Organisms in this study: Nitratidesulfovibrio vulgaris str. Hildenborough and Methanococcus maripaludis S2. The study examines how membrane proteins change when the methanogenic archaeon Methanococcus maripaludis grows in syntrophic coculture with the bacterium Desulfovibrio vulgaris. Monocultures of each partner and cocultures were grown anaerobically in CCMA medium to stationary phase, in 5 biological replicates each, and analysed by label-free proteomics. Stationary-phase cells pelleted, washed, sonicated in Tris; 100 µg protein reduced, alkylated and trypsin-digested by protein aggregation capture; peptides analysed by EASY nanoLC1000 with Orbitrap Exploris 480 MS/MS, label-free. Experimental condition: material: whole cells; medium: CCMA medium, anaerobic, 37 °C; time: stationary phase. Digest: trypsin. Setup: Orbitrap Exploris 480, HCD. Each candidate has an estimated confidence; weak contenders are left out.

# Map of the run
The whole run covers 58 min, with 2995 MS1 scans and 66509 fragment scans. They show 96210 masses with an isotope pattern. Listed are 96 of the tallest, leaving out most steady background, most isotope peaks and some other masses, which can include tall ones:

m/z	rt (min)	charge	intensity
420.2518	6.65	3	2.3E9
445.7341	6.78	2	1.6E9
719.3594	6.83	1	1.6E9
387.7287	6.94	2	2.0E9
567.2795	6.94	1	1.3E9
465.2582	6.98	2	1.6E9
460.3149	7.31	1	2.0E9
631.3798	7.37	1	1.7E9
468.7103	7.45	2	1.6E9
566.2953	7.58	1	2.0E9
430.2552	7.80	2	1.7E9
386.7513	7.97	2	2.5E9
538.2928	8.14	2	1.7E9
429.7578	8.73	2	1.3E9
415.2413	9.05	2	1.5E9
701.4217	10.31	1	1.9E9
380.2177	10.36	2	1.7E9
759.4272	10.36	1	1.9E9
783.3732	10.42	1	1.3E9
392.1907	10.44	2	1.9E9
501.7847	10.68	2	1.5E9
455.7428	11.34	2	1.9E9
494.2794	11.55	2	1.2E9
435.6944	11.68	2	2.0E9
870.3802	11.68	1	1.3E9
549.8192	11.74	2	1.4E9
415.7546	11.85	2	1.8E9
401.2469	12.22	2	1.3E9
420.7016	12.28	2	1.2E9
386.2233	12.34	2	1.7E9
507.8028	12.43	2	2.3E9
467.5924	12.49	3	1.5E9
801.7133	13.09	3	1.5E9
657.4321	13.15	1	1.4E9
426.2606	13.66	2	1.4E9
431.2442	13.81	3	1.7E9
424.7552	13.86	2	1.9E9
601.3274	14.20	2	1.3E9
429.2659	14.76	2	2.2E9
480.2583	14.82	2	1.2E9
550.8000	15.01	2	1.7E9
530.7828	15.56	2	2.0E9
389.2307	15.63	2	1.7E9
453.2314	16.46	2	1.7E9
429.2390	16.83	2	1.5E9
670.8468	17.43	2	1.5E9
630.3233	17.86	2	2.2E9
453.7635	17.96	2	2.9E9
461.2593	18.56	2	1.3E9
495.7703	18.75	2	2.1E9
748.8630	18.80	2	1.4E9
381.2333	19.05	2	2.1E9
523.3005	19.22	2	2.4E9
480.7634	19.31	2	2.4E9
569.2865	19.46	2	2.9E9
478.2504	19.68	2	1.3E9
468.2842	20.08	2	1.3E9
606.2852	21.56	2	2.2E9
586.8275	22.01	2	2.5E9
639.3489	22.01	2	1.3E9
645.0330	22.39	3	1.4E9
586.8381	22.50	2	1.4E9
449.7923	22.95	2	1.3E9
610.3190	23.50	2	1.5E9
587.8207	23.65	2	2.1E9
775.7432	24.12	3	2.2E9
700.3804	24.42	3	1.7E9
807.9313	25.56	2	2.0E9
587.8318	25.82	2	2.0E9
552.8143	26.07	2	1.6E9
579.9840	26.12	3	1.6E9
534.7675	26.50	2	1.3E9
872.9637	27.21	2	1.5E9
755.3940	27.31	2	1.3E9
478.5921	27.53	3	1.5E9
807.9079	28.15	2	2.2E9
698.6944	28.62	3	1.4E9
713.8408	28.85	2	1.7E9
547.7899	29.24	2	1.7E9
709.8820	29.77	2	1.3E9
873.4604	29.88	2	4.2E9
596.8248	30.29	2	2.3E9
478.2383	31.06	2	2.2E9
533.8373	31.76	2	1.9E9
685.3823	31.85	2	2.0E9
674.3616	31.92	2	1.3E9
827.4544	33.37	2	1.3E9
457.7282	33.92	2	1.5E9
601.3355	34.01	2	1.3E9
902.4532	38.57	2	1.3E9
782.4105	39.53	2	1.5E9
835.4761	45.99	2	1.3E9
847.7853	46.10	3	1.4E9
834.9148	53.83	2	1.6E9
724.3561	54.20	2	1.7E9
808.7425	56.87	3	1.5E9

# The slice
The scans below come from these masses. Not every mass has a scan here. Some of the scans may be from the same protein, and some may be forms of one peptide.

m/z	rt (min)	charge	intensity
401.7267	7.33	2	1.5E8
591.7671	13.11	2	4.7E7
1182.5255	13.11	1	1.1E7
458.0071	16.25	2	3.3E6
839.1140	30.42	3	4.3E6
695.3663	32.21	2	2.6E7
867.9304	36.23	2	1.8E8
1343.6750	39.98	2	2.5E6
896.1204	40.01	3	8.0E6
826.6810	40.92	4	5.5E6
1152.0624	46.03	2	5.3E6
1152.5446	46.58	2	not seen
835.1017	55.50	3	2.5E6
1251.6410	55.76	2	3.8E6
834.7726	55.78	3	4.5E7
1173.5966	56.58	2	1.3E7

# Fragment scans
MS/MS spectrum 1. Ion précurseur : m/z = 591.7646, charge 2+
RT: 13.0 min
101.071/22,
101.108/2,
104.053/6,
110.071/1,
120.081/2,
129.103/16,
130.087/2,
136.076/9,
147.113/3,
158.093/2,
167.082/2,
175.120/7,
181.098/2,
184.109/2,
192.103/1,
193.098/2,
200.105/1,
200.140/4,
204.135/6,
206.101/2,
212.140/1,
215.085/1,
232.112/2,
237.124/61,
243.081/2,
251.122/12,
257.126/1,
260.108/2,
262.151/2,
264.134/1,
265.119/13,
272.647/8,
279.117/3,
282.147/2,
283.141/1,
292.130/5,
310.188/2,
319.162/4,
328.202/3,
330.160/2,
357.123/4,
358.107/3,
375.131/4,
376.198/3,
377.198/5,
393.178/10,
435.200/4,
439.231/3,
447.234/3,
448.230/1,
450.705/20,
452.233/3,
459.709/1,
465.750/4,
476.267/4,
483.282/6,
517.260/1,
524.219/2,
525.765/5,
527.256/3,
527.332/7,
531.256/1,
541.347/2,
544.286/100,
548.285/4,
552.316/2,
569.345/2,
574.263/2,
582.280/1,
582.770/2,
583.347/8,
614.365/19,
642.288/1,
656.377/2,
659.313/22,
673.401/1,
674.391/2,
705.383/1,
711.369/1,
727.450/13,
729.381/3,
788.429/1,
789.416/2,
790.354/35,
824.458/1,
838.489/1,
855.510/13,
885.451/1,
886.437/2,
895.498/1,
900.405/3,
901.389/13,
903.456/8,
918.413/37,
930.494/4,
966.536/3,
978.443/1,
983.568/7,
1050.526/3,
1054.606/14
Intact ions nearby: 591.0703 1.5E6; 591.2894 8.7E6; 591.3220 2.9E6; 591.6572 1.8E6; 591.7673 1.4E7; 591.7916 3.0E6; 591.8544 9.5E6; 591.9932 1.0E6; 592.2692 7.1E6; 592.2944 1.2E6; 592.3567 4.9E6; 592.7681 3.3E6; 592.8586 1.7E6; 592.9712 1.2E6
Explained peaks: 544.286 -> y5+, 237.124 -> a2+, 918.413 -> y8+, 790.354 -> y7+, 659.313 -> y6+, 101.071 -> imm(Q), 450.705 -> y8-H2O++, 265.119 -> b2+, 901.389 -> y8-NH3+, 393.178 -> b3+, 136.076 -> imm(Y), 272.647 -> y5++, 175.120 -> y1+, 104.053 -> imm(M), 292.130 -> YQ internal, 447.234 -> y4+, 376.198 -> y3+, 527.256 -> y5-NH3+, 900.405 -> y8-H2O+, 262.151 -> y2+, 260.108 -> QM internal, 330.160 -> y6++, 232.112 -> QM-CO internal, 158.093 -> y1-NH3+, 524.219 -> b4+, 459.709 -> y8++, 264.134 -> y5-NH3++, 642.288 -> y6-NH3+, 283.141 -> PAN internal
Best match: TYQMDPANSR
Certainty: confident, 99%
Another precursor seems to contribute: KAQQISPAALR (2+), giving 200.140 -> b2+, 328.202 -> b3+, 527.332 -> y5+, 569.345 -> b5+, 614.365 -> y6+, 656.377 -> b6+, 727.450 -> y7+, 855.510 -> y8+, 895.498 -> b9+, 983.568 -> y9+, 1054.606 -> y10+

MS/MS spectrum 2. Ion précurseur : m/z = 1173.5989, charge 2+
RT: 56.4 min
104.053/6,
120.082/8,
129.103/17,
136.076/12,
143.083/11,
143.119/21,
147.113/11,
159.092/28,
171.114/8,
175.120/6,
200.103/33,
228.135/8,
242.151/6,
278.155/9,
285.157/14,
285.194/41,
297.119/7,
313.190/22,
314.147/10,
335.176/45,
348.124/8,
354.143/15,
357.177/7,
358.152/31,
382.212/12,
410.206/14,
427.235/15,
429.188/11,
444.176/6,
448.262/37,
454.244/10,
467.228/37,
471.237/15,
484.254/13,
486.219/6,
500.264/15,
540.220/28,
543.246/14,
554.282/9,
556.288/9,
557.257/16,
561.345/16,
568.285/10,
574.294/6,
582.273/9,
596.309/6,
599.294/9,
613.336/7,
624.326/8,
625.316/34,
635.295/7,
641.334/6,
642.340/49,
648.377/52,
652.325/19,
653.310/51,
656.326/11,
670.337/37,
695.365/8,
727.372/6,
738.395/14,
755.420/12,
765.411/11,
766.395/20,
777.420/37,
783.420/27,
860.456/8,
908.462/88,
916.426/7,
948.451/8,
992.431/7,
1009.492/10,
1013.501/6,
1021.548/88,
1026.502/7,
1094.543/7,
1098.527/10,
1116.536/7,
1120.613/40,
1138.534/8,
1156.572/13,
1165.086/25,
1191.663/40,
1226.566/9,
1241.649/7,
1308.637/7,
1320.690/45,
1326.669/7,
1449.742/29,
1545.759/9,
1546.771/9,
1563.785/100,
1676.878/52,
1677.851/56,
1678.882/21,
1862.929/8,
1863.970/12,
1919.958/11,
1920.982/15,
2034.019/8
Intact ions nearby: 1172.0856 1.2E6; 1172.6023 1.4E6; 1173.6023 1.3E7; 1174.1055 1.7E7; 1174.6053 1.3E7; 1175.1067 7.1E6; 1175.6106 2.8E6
Explained peaks: 1563.785 -> y14+, 1021.548 -> y9+, 908.462 -> y8+, 1676.878 -> y15+, 648.377 -> y6+, 653.310 -> b7-NH3+, 642.340 -> a7+, 1320.690 -> y12+, 335.176 -> y3+, 285.194 -> a4+, 1120.613 -> y10+, 1191.663 -> y11+, 670.337 -> b7+, 777.420 -> y7+, 448.262 -> y4+, 467.228 -> b6-NH3+, 200.103 -> b3+, 358.152 -> NGW internal, 1449.742 -> y13+, 159.092 -> imm(W), 783.420 -> b8+, 1165.086 -> parent-NH3++, 313.190 -> b4+, 143.119 -> GI-CO internal, 766.395 -> b8-NH3+, 652.325 -> b7-H2O+, 129.103 -> y1-H2O+, 561.345 -> y5+, 427.235 -> b5+, 471.237 -> INGW internal, 410.206 -> b5-NH3+, 285.157 -> GIN internal, 484.254 -> b6+, 755.420 -> a8+, 147.113 -> y1+, 143.083 -> b2+, 765.411 -> b8-H2O+, 1919.958 -> y17+, 1009.492 -> b10-NH3+, 278.155 -> y2+, 1546.771 -> y14-NH3+, 1545.759 -> y14-H2O+, 348.124 -> MES internal, 228.135 -> IN internal, 171.114 -> GI internal, 1138.534 -> b11-NH3+, 1862.929 -> y16+, 2034.019 -> y18+, 357.177 -> INE internal, 1308.637 -> b13-NH3+, 1026.502 -> b10+, 104.053 -> imm(M), 486.219 -> INEE internal, 444.176 -> NEEA internal, 242.151 -> AGI internal
Best match: AAGINGWINEEAVIMESLLGMK
Certainty: confident, 99%

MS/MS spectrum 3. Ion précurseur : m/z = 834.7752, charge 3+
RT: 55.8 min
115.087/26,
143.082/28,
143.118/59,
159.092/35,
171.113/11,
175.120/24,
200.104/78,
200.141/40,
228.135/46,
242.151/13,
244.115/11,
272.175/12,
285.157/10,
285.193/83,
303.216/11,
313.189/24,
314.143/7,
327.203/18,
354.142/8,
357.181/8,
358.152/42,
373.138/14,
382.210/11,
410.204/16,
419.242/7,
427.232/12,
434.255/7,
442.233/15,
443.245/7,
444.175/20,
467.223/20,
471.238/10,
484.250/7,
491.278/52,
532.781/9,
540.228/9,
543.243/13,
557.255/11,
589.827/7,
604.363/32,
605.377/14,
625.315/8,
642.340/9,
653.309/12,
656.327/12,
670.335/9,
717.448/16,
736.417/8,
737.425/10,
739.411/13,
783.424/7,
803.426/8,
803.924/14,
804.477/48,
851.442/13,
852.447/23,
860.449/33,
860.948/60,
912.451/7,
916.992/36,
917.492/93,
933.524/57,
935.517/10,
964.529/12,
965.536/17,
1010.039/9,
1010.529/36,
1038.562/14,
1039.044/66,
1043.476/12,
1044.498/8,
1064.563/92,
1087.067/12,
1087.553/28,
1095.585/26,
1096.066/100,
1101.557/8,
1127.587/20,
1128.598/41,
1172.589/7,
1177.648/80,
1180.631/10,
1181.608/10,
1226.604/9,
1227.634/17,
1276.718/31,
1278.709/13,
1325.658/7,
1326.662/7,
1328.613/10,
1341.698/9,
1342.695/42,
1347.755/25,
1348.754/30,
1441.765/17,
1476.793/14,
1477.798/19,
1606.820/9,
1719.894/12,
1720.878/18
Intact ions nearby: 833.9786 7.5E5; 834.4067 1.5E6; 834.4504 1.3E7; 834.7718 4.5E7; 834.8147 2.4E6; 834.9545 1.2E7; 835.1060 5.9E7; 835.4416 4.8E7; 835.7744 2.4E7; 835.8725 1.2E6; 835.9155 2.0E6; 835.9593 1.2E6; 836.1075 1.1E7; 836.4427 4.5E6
Compared with scan 2, this peptide measures about 156.12 Da heavier. The peaks in common include that scan's b2+, b3+, b4+, b5+, b6+, b7+ and b8+. Moved by the same mass: that scan's y7+ to 933.524 (y8+ here), y8+ to 1064.563 (y9+ here), y9+ to 1177.648 (y10+ here), y10+ to 1276.718 (y11+ here), y11+ to 1347.755 (y12+ here).
Explained peaks: 1064.563 -> y9+, 285.193 -> a4+, 1177.648 -> y10+, 200.104 -> b3+, 860.948 -> y15++ M+1, 933.524 -> y8+, 491.278 -> y4+, 804.477 -> y7+, 358.152 -> NGW internal, 916.992 -> y16++, 159.092 -> imm(W), 860.449 -> y15++, 604.363 -> y5+, 1276.718 -> y11+, 1348.754 -> y12+ M+1, 143.082 -> b2+, 115.087 -> a2+, 1347.755 -> y12+, 313.189 -> b4+, 175.120 -> y1+, 444.175 -> NEEA internal, 467.223 -> b6-NH3+, 1477.798 -> y13+ M+1, 410.204 -> b5-NH3+, 717.448 -> y6+, 1476.793 -> y13+, 373.138 -> NEE internal, 803.924 -> y14++ M+1, 851.442 -> y15-H2O++, 242.151 -> AGI internal, 427.232 -> b5+, 1719.894 -> y15+, 653.309 -> b7-NH3+, 303.216 -> y2+, 285.157 -> GIN internal, 471.238 -> INGW internal, 532.781 -> y9++, 670.335 -> b7+, 1010.039 -> y17++, 642.340 -> a7+, 803.426 -> y14++, 357.181 -> INE internal, 1326.662 -> b13+ M+1, 783.424 -> b8+, 1325.658 -> b13+, 484.250 -> b6+, 434.255 -> y3+
Best match: AAGINGWINEEAVIMESLLGMKR
Certainty: confident, 99%

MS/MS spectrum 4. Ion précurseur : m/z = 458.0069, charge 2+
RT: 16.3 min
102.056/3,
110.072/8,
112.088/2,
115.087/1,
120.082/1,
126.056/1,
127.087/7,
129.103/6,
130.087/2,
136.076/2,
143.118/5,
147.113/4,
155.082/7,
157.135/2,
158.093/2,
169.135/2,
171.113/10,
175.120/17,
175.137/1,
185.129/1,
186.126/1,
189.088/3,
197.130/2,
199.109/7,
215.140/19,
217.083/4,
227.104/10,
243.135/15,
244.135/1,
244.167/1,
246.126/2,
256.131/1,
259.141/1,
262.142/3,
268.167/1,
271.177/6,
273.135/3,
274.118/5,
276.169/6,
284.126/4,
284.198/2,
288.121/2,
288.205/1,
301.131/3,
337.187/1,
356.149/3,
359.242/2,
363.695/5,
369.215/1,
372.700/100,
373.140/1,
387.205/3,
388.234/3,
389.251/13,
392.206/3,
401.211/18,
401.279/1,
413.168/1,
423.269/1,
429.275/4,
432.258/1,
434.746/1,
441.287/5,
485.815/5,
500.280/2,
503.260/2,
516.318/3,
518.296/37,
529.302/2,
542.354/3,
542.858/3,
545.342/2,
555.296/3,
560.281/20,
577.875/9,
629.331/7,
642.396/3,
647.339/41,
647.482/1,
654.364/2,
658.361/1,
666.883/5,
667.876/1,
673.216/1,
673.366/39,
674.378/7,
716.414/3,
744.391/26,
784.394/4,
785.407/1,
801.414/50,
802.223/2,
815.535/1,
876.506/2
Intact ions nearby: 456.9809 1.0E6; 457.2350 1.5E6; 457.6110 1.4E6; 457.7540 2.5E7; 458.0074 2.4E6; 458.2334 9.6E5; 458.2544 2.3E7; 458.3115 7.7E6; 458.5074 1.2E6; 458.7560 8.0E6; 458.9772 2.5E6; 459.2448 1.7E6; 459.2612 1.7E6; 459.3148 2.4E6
Explained peaks: none made
Best match: not identified
Some peaks fit a peptide that may have been co-isolated: LGPEEITR (2+), giving 171.113 -> b2+, 175.120 -> y1+, 268.167 -> b3+, 276.169 -> y2+, 389.251 -> y3+, 518.296 -> y4+, 647.339 -> y5+, 744.391 -> y6+, 801.414 -> y7+

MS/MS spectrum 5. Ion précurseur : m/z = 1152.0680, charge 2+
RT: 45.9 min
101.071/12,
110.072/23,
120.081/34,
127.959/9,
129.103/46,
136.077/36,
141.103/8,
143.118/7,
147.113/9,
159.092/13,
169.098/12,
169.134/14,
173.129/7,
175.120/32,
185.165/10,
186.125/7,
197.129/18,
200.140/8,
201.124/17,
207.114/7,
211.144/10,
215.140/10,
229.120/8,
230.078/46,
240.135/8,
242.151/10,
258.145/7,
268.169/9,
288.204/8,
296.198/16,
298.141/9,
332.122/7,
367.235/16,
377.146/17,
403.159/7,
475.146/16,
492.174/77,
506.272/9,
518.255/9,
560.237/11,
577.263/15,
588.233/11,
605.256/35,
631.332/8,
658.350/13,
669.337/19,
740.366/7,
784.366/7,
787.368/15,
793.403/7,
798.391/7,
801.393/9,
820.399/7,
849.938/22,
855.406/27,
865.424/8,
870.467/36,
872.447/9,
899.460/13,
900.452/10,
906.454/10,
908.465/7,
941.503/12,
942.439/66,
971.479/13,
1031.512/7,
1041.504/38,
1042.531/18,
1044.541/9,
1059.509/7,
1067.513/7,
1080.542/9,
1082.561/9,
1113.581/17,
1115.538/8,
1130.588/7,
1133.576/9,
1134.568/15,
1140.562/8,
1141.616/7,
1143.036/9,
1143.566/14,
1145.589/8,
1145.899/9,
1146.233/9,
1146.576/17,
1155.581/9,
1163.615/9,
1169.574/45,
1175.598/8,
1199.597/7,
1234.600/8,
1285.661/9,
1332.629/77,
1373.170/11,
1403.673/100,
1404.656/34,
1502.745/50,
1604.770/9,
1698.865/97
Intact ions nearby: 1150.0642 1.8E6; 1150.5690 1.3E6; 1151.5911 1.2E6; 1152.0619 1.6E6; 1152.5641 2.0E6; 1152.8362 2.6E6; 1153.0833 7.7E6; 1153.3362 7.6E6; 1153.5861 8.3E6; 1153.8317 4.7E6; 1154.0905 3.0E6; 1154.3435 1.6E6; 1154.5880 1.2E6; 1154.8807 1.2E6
Explained peaks: 1403.673 -> y12+, 1698.865 -> y15+, 1332.629 -> y11+, 492.174 -> b4+, 942.439 -> y8+, 1502.745 -> y13+, 230.078 -> b2+, 1169.574 -> y10+, 1041.504 -> y9+, 136.077 -> imm(Y), 605.256 -> b5+, 120.081 -> imm(F), 175.120 -> y1+, 855.406 -> y7+, 849.938 -> y15++, 669.337 -> y5+, 197.129 -> PV internal, 377.146 -> b3+, 201.124 -> DL-CO internal, 367.235 -> PVVA internal, 475.146 -> b4-NH3+, 296.198 -> PVV internal, 577.263 -> a5+, 1134.568 -> b10+, 169.134 -> PV-CO internal, 971.479 -> b9+, 101.071 -> imm(Q), 588.233 -> b5-NH3+, 906.454 -> y16++, 211.144 -> LP internal, 900.452 -> b8+, 801.393 -> b7+, 506.272 -> y4+, 1143.036 -> parent-H2O++, 288.204 -> y2+, 229.120 -> DL internal, 798.391 -> y6+, 784.366 -> b7-NH3+
Best match: DNFDLPVVAYQVSGEYSMIR
Certainty: confident, 99%

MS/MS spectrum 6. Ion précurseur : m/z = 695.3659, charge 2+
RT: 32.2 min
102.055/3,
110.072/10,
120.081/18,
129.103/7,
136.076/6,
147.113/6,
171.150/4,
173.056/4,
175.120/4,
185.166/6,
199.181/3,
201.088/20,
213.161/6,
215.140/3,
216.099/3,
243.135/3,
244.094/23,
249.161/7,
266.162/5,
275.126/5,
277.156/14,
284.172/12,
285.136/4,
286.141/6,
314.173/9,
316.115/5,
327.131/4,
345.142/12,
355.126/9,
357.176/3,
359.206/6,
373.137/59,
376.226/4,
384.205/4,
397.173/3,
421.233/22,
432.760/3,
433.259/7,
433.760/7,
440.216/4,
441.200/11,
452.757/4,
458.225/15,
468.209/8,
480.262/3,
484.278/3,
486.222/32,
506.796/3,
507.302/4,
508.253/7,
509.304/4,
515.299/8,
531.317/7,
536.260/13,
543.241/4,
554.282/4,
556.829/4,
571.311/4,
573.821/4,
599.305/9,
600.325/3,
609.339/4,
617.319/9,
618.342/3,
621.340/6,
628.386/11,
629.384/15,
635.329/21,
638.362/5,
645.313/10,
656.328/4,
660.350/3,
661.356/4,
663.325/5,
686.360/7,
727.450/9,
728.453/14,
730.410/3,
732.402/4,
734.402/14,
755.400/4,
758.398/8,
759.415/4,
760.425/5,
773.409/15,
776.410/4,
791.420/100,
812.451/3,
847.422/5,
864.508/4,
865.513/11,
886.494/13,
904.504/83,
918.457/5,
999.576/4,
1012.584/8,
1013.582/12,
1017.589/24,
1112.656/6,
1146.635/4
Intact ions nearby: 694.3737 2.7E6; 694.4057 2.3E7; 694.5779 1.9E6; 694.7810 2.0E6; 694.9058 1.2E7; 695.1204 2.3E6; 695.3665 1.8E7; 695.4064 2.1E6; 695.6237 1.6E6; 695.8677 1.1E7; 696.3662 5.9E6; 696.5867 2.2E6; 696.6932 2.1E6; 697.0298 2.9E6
Explained peaks: 120.081 -> imm(F), 458.225 -> b4+, 345.142 -> b3+, 441.200 -> b4-NH3+, 110.072 -> imm(H), 686.360 -> parent-H2O++, 129.103 -> y1-H2O+, 147.113 -> y1+, 554.282 -> b5-NH3+, 571.311 -> b5+, 327.131 -> b3-H2O+, 440.216 -> b4-H2O+, 102.055 -> imm(E), 216.099 -> b2+
Best match: TNELIIHQFM[+15.9949]K
Certainty: doubtful, 30%
Another precursor seems to contribute: LYVFHVLGVPSR (2+), giving 175.120 -> y1+, 277.156 -> b2+, 359.206 -> y3+, 376.226 -> b3+, 515.299 -> y5+, 660.350 -> b5+, 727.450 -> y7+, 864.508 -> y8+

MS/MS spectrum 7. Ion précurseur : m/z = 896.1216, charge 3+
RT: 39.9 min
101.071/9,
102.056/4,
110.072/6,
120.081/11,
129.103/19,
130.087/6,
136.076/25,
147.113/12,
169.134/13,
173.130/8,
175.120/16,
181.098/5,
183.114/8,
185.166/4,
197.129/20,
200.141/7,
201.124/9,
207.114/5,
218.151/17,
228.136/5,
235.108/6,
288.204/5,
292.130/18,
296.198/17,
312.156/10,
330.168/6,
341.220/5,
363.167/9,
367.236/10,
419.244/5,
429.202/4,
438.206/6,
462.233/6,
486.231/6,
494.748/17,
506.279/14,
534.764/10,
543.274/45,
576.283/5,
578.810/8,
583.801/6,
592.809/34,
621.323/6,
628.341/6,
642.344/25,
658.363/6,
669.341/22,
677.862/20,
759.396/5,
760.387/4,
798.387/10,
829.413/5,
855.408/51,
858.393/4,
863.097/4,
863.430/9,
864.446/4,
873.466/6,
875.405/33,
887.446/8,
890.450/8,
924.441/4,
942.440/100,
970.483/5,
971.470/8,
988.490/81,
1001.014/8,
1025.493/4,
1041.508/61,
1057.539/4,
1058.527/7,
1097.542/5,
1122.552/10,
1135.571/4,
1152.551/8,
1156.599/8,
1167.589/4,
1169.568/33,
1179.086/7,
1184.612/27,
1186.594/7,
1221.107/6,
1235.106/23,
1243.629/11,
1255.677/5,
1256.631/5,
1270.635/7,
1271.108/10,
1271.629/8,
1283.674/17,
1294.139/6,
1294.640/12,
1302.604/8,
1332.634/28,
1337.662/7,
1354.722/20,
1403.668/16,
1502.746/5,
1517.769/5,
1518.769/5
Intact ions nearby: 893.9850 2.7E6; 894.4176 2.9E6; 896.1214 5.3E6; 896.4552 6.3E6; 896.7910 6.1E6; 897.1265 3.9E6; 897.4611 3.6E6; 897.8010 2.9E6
Relative to scan 5, the neutral mass is about 383.22 Da heavier. Recurring here: scan 5's y6+, y7+, y8+, y9+, y10+, y11+, y12+ and y13+. Moved by the same mass: that scan's b4+ to 875.405 (b7+ here), b5+ to 988.490 (b8+ here), b7+ to 1184.612 (b10+ here), b8+ to 1283.674 (b11+ here), b9+ to 1354.722 (b12+ here).
Explained peaks: 942.440 -> y8+, 988.490 -> b8+, 1041.508 -> y9+, 855.408 -> y7+, 543.274 -> b9++, 592.809 -> b10++, 875.405 -> b7+, 1169.568 -> y10+, 1332.634 -> y11+, 1184.612 -> b10+, 136.076 -> imm(Y), 642.344 -> b11++, 669.341 -> y5+, 197.129 -> PV internal, 1354.722 -> b12+, 677.862 -> b12++, 292.130 -> YQ internal, 296.198 -> PVV internal, 494.748 -> b8++, 1283.674 -> b11+, 1403.668 -> y12+, 175.120 -> y1+, 506.279 -> y4+, 169.134 -> PV-CO internal, 120.081 -> imm(F), 367.236 -> PVVA internal, 798.387 -> y6+, 534.764 -> b9-NH3++, 101.071 -> a1+, 363.167 -> AYQ internal, 1152.551 -> y10-NH3+, 890.450 -> parent-NH3+++, 971.470 -> b8-NH3+, 200.141 -> a2+, 1270.635 -> y22-H2O++, 486.231 -> b8-NH3++, 438.206 -> b7++, 1221.107 -> y21-H2O++, 658.363 -> PVVAYQ internal, 583.801 -> b10-H2O++, 235.108 -> AY internal, 759.396 -> b13++, 1518.769 -> b13+ M+1, 288.204 -> y2+, 1517.769 -> b13+, 228.136 -> b2+, 419.244 -> y3+, 1502.746 -> y13+, 207.114 -> AY-CO internal, 576.283 -> y10-H2O++, 970.483 -> b8-H2O+, 429.202 -> b7-H2O++, 1167.589 -> b10-NH3+, 864.446 -> b15-NH3++, 102.056 -> imm(E)
Best match: QVRDNFDLPVVAYQVSGEYSMIR
Certainty: confident, 99%

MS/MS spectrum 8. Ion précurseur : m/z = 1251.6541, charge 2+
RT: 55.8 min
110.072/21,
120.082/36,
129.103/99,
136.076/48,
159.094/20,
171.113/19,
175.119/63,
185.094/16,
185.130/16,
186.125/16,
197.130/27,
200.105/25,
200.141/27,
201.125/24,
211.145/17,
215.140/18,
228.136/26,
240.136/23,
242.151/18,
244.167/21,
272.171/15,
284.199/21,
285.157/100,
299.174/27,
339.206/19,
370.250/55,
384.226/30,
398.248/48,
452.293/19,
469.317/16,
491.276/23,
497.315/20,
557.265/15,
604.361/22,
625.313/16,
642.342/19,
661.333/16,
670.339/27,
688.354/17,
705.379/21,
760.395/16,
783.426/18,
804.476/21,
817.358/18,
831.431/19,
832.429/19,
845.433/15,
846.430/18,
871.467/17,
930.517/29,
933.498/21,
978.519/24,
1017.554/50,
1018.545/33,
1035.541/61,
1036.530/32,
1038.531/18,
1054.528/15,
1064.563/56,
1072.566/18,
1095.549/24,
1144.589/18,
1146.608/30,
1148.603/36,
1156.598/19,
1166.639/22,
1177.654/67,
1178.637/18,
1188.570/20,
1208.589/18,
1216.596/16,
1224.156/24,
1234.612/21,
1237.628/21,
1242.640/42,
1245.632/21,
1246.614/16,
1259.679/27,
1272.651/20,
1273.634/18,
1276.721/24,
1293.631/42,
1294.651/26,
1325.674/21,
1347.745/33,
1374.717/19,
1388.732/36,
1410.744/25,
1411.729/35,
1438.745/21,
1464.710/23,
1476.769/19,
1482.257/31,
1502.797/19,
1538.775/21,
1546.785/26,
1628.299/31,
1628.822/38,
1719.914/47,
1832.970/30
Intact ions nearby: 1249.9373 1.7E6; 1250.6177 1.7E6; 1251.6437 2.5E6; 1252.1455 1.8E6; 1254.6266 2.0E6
Same neutral mass as scan 3, at another charge and at about the same time. Recurring here: that scan's y4+, y5+, y7+, y9+, y10+, y11+, y12+ and y13+.
Explained peaks: 285.157 -> GIN internal, 1177.654 -> y10+, 175.119 -> y1+, 1064.563 -> y9+, 1242.640 -> parent-H2O++, 1347.745 -> y12+, 1832.970 -> y16+, 670.339 -> b7+, 1259.679 -> y11-NH3+, 1410.744 -> a14+, 200.105 -> b3+, 1276.721 -> y11+, 1095.549 -> y19++, 491.276 -> y4+, 604.361 -> y5+, 1438.745 -> b14+, 284.199 -> AVI internal, 1325.674 -> b13+, 804.476 -> y7+, 159.094 -> imm(W), 1476.769 -> y13+, 642.342 -> a7+, 242.151 -> AGI internal, 1208.589 -> b12-H2O+, 783.426 -> b8+, 1038.531 -> y18++
Best match: AAGINGWINEEAVIMESLLGMKR
Certainty: confident, 99%

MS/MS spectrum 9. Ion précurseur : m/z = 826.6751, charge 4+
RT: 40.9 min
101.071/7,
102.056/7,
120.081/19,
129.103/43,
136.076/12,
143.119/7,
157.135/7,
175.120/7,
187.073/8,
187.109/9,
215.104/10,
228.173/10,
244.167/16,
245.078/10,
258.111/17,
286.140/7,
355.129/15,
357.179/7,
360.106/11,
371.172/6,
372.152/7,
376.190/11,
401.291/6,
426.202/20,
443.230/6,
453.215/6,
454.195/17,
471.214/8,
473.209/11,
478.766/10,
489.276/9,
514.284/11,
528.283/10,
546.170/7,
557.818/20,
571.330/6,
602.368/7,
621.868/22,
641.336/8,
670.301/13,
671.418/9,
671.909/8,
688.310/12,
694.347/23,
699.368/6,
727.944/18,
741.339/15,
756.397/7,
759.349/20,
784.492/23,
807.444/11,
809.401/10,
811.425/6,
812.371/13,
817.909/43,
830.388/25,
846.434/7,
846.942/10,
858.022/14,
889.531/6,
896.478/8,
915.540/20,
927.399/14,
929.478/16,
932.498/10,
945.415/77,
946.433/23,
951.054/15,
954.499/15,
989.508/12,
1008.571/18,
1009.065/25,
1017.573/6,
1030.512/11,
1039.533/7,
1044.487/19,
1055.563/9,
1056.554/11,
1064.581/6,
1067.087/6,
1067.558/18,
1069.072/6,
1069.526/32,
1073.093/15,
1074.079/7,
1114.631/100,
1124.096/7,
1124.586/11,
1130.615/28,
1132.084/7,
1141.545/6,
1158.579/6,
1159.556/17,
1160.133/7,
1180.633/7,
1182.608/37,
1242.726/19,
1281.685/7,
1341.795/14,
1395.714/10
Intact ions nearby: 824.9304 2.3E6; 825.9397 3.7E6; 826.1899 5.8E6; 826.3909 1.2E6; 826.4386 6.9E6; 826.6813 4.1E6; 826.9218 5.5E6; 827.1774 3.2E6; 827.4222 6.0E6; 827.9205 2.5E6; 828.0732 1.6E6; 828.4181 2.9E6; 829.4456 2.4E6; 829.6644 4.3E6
Explained peaks: 1114.631 -> y10+, 945.415 -> b9+, 1130.615 -> y20++, 1009.065 -> y18++ M+1, 830.388 -> b8+, 784.492 -> y14++, 621.868 -> y11++, 759.349 -> b7+, 557.818 -> y10++, 915.540 -> y16++, 1044.487 -> b10+, 1242.726 -> y11+, 120.081 -> imm(F), 727.944 -> y13++, 1008.571 -> y18++, 258.111 -> AAD internal, 741.339 -> b7-H2O+, 1073.093 -> y19++, 951.054 -> y17++, 1341.795 -> y12+, 858.022 -> y15++, 927.399 -> b9-H2O+, 670.301 -> b6-H2O+, 812.371 -> b8-H2O+, 136.076 -> imm(Y), 688.310 -> b6+, 360.106 -> DED internal, 376.190 -> DFL internal, 473.209 -> b9++, 245.078 -> DE internal, 215.104 -> DV internal, 228.173 -> VK internal, 187.109 -> DV-CO internal, 489.276 -> DFLI internal, 187.073 -> AD internal, 896.478 -> y25+++, 286.140 -> ADV internal, 102.056 -> a1+, 357.179 -> AADV internal, 175.120 -> y1+, 371.172 -> b7-H2O++, 1017.573 -> y9+, 401.291 -> y3+, 1064.581 -> y19-NH3++, 889.531 -> y7+
Best match: EAMREAAADVDEDADFLIVKPAGPYLDIIR
Certainty: confident, 99%

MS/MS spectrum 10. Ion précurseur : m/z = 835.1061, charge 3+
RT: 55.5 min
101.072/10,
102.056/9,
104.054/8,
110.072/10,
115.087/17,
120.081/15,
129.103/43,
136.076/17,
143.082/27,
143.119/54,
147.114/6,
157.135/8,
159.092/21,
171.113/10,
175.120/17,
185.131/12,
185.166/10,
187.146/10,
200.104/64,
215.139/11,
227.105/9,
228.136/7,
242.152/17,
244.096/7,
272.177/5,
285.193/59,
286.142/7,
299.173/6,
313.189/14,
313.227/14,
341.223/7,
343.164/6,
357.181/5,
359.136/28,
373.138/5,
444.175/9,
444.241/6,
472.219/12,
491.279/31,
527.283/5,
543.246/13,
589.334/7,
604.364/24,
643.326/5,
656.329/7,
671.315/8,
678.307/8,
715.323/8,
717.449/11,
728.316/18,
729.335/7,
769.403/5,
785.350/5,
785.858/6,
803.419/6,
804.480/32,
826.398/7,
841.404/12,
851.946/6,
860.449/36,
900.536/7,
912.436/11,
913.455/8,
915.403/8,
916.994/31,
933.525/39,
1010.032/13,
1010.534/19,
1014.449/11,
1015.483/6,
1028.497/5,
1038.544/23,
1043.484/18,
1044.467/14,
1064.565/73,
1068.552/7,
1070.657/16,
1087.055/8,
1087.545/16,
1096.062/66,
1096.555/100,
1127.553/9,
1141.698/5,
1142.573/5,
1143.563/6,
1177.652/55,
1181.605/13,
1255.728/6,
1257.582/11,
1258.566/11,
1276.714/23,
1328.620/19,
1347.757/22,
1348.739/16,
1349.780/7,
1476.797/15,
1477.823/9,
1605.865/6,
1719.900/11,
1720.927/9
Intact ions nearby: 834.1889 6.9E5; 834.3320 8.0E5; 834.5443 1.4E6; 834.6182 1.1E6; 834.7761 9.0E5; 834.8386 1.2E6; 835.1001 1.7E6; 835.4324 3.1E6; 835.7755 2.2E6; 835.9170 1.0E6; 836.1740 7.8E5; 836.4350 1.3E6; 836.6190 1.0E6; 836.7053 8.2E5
Compared with scan 3, the neutral mass is about 0.99 Da heavier. Recurring here: scan 3's y11+, y12+, y13+, y14++, y15+, y15++, y16++ and y17++. Moved by the same mass: that scan's b7+ to 671.315.
Explained peaks: 1096.555 -> y19++ M+1, 1064.565 -> y9+, 1096.062 -> y19++, 200.104 -> b3+, 285.193 -> a4+, 1177.652 -> y10+, 143.119 -> GI-CO internal, 933.525 -> y8+, 860.449 -> y15++, 804.480 -> y7+, 491.279 -> y4+, 916.994 -> y16++, 359.136 -> N[+0.9840]GW internal, 143.082 -> b2+, 604.364 -> y5+, 1038.544 -> y18++, 1276.714 -> y11+, 1347.757 -> y12+, 159.092 -> imm(W), 1010.534 -> y17++ M+1, 115.087 -> a2+, 175.120 -> y1+, 242.152 -> AGI internal, 1087.545 -> y19-NH3++, 1476.797 -> y13+, 313.189 -> b4+, 1010.032 -> y17++, 472.219 -> IN[+0.9840]GW internal, 1719.900 -> y15+, 717.449 -> y6+, 171.113 -> GI internal, 102.056 -> imm(E), 444.175 -> NEEA internal, 104.054 -> imm(M), 1087.055 -> y19-H2O++, 671.315 -> b7+, 244.096 -> NE internal, 286.142 -> GIN[+0.9840] internal, 589.334 -> y10++, 228.136 -> IN internal, 803.419 -> y14++, 343.164 -> GIN[+0.9840]G internal, 357.181 -> INE internal, 373.138 -> NEE internal, 643.326 -> a7+
Best match: AAGIN[+0.9840]GWINEEAVIMESLLGMKR
Certainty: fairly confident, 95%

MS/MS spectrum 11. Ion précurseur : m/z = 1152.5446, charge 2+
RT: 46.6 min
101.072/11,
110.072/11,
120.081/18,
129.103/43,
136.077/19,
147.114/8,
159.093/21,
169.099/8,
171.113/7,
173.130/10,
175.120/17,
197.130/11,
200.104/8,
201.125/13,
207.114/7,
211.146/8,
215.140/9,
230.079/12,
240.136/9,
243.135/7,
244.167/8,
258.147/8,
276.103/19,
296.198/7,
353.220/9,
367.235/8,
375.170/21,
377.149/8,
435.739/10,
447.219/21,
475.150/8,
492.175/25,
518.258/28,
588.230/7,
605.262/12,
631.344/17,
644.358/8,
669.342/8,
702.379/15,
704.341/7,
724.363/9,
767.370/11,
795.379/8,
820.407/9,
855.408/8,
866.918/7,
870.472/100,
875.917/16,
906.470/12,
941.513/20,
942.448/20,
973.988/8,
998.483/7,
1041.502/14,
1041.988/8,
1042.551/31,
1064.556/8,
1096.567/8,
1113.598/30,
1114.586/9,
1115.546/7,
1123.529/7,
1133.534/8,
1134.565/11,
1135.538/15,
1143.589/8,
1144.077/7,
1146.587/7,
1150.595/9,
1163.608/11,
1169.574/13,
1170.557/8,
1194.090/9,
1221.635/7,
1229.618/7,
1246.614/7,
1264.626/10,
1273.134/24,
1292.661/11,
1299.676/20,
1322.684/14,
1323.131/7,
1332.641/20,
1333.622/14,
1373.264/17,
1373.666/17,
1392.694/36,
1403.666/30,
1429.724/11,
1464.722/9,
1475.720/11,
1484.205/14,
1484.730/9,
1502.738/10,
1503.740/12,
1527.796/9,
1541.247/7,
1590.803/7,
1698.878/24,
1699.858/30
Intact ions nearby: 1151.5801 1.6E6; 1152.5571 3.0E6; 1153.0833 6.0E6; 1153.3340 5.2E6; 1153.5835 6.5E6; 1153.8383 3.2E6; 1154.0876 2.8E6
Explained peaks: 1403.666 -> y12+, 492.175 -> b4+, 1698.878 -> y15+, 942.448 -> y8+, 1332.641 -> y11+, 136.077 -> imm(Y), 120.081 -> imm(F), 175.120 -> y1+, 1041.502 -> y9+, 1169.574 -> y10+, 605.262 -> b5+, 230.079 -> b2+, 906.470 -> y16++, 1503.740 -> y13+ M+1, 101.072 -> imm(Q), 1134.565 -> b10+, 1502.738 -> y13+, 1484.730 -> y13-H2O+, 475.150 -> b4-NH3+, 377.149 -> b3+, 367.235 -> PVVA internal, 669.342 -> y5+, 855.408 -> y7+, 588.230 -> b5-NH3+, 296.198 -> PVV internal
Best match: DNFDLPVVAYQVSGEYSMIR via the M+1 peak
Certainty: fairly confident, 85%

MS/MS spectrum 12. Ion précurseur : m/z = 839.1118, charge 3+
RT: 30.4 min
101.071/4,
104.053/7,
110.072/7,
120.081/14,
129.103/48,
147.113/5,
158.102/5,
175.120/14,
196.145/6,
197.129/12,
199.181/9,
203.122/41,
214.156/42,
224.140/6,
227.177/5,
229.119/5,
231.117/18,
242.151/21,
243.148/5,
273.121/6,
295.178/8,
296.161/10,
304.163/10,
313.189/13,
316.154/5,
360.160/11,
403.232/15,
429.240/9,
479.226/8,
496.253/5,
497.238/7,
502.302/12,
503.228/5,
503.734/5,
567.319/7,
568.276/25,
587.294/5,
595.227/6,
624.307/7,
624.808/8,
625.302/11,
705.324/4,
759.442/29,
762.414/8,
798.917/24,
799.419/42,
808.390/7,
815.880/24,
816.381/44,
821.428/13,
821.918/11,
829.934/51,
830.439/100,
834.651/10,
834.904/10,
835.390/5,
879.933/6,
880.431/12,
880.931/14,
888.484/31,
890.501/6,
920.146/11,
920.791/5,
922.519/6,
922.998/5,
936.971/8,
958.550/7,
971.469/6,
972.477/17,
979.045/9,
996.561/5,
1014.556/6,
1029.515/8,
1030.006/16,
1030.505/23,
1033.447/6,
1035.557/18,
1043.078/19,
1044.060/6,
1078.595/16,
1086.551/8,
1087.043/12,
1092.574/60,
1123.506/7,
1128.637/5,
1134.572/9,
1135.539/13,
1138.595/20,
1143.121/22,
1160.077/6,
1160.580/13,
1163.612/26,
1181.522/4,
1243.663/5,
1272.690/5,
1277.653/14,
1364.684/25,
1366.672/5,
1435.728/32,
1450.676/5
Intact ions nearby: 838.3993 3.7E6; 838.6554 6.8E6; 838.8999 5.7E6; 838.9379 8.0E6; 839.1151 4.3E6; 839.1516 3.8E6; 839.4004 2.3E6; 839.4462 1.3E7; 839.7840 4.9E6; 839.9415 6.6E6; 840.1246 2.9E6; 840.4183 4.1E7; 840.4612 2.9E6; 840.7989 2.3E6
Explained peaks: none made
Best match: no reliable match
Some peaks fit a peptide that may have been co-isolated: QIASNAGFEGSIVVER (2+), giving 175.120 -> y1+, 242.151 -> b2+, 304.163 -> y2+, 313.189 -> b3+, 403.232 -> y3+, 502.302 -> y4+, 888.484 -> y8+, 1092.574 -> y10+, 1163.612 -> y11+, 1277.653 -> y12+, 1364.684 -> y13+

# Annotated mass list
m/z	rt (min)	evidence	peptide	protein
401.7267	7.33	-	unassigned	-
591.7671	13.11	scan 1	TYQMDPANSR	hemB
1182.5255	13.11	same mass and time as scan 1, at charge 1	TYQMDPANSR	hemB
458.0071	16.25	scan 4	unassigned	-
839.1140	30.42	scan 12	unassigned	-
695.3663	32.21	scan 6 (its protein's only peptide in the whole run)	TNELIIHQFM[+15.9949]K (only a guess)	Type I restriction enzyme R subunit (A0A7J9PDY2), if the peptide is right (rests on one peptide)
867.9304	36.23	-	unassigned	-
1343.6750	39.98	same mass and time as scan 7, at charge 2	QVRDNFDLPVVAYQVSGEYSMIR	hemB
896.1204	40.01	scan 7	QVRDNFDLPVVAYQVSGEYSMIR	hemB
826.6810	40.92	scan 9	EAMREAAADVDEDADFLIVKPAGPYLDIIR	hemB
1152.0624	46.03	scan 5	DNFDLPVVAYQVSGEYSMIR	hemB
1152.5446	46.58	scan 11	DNFDLPVVAYQVSGEYSMIR via the M+1 peak	hemB
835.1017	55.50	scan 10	AAGIN[+0.9840]GWINEEAVIMESLLGMKR	hemB
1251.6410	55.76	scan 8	AAGINGWINEEAVIMESLLGMKR	hemB
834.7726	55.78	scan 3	AAGINGWINEEAVIMESLLGMKR	hemB
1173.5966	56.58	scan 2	AAGINGWINEEAVIMESLLGMK	hemB

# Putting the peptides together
- Scans 1, 2, 3, 5, 7, 8, 9, 10 and 11: 6 peptides of Delta-aminolevulinic acid dehydratase (hemB, Q72DS3, Nitratidesulfovibrio vulgaris). These scans cover residues 224-309 of its 330 residues.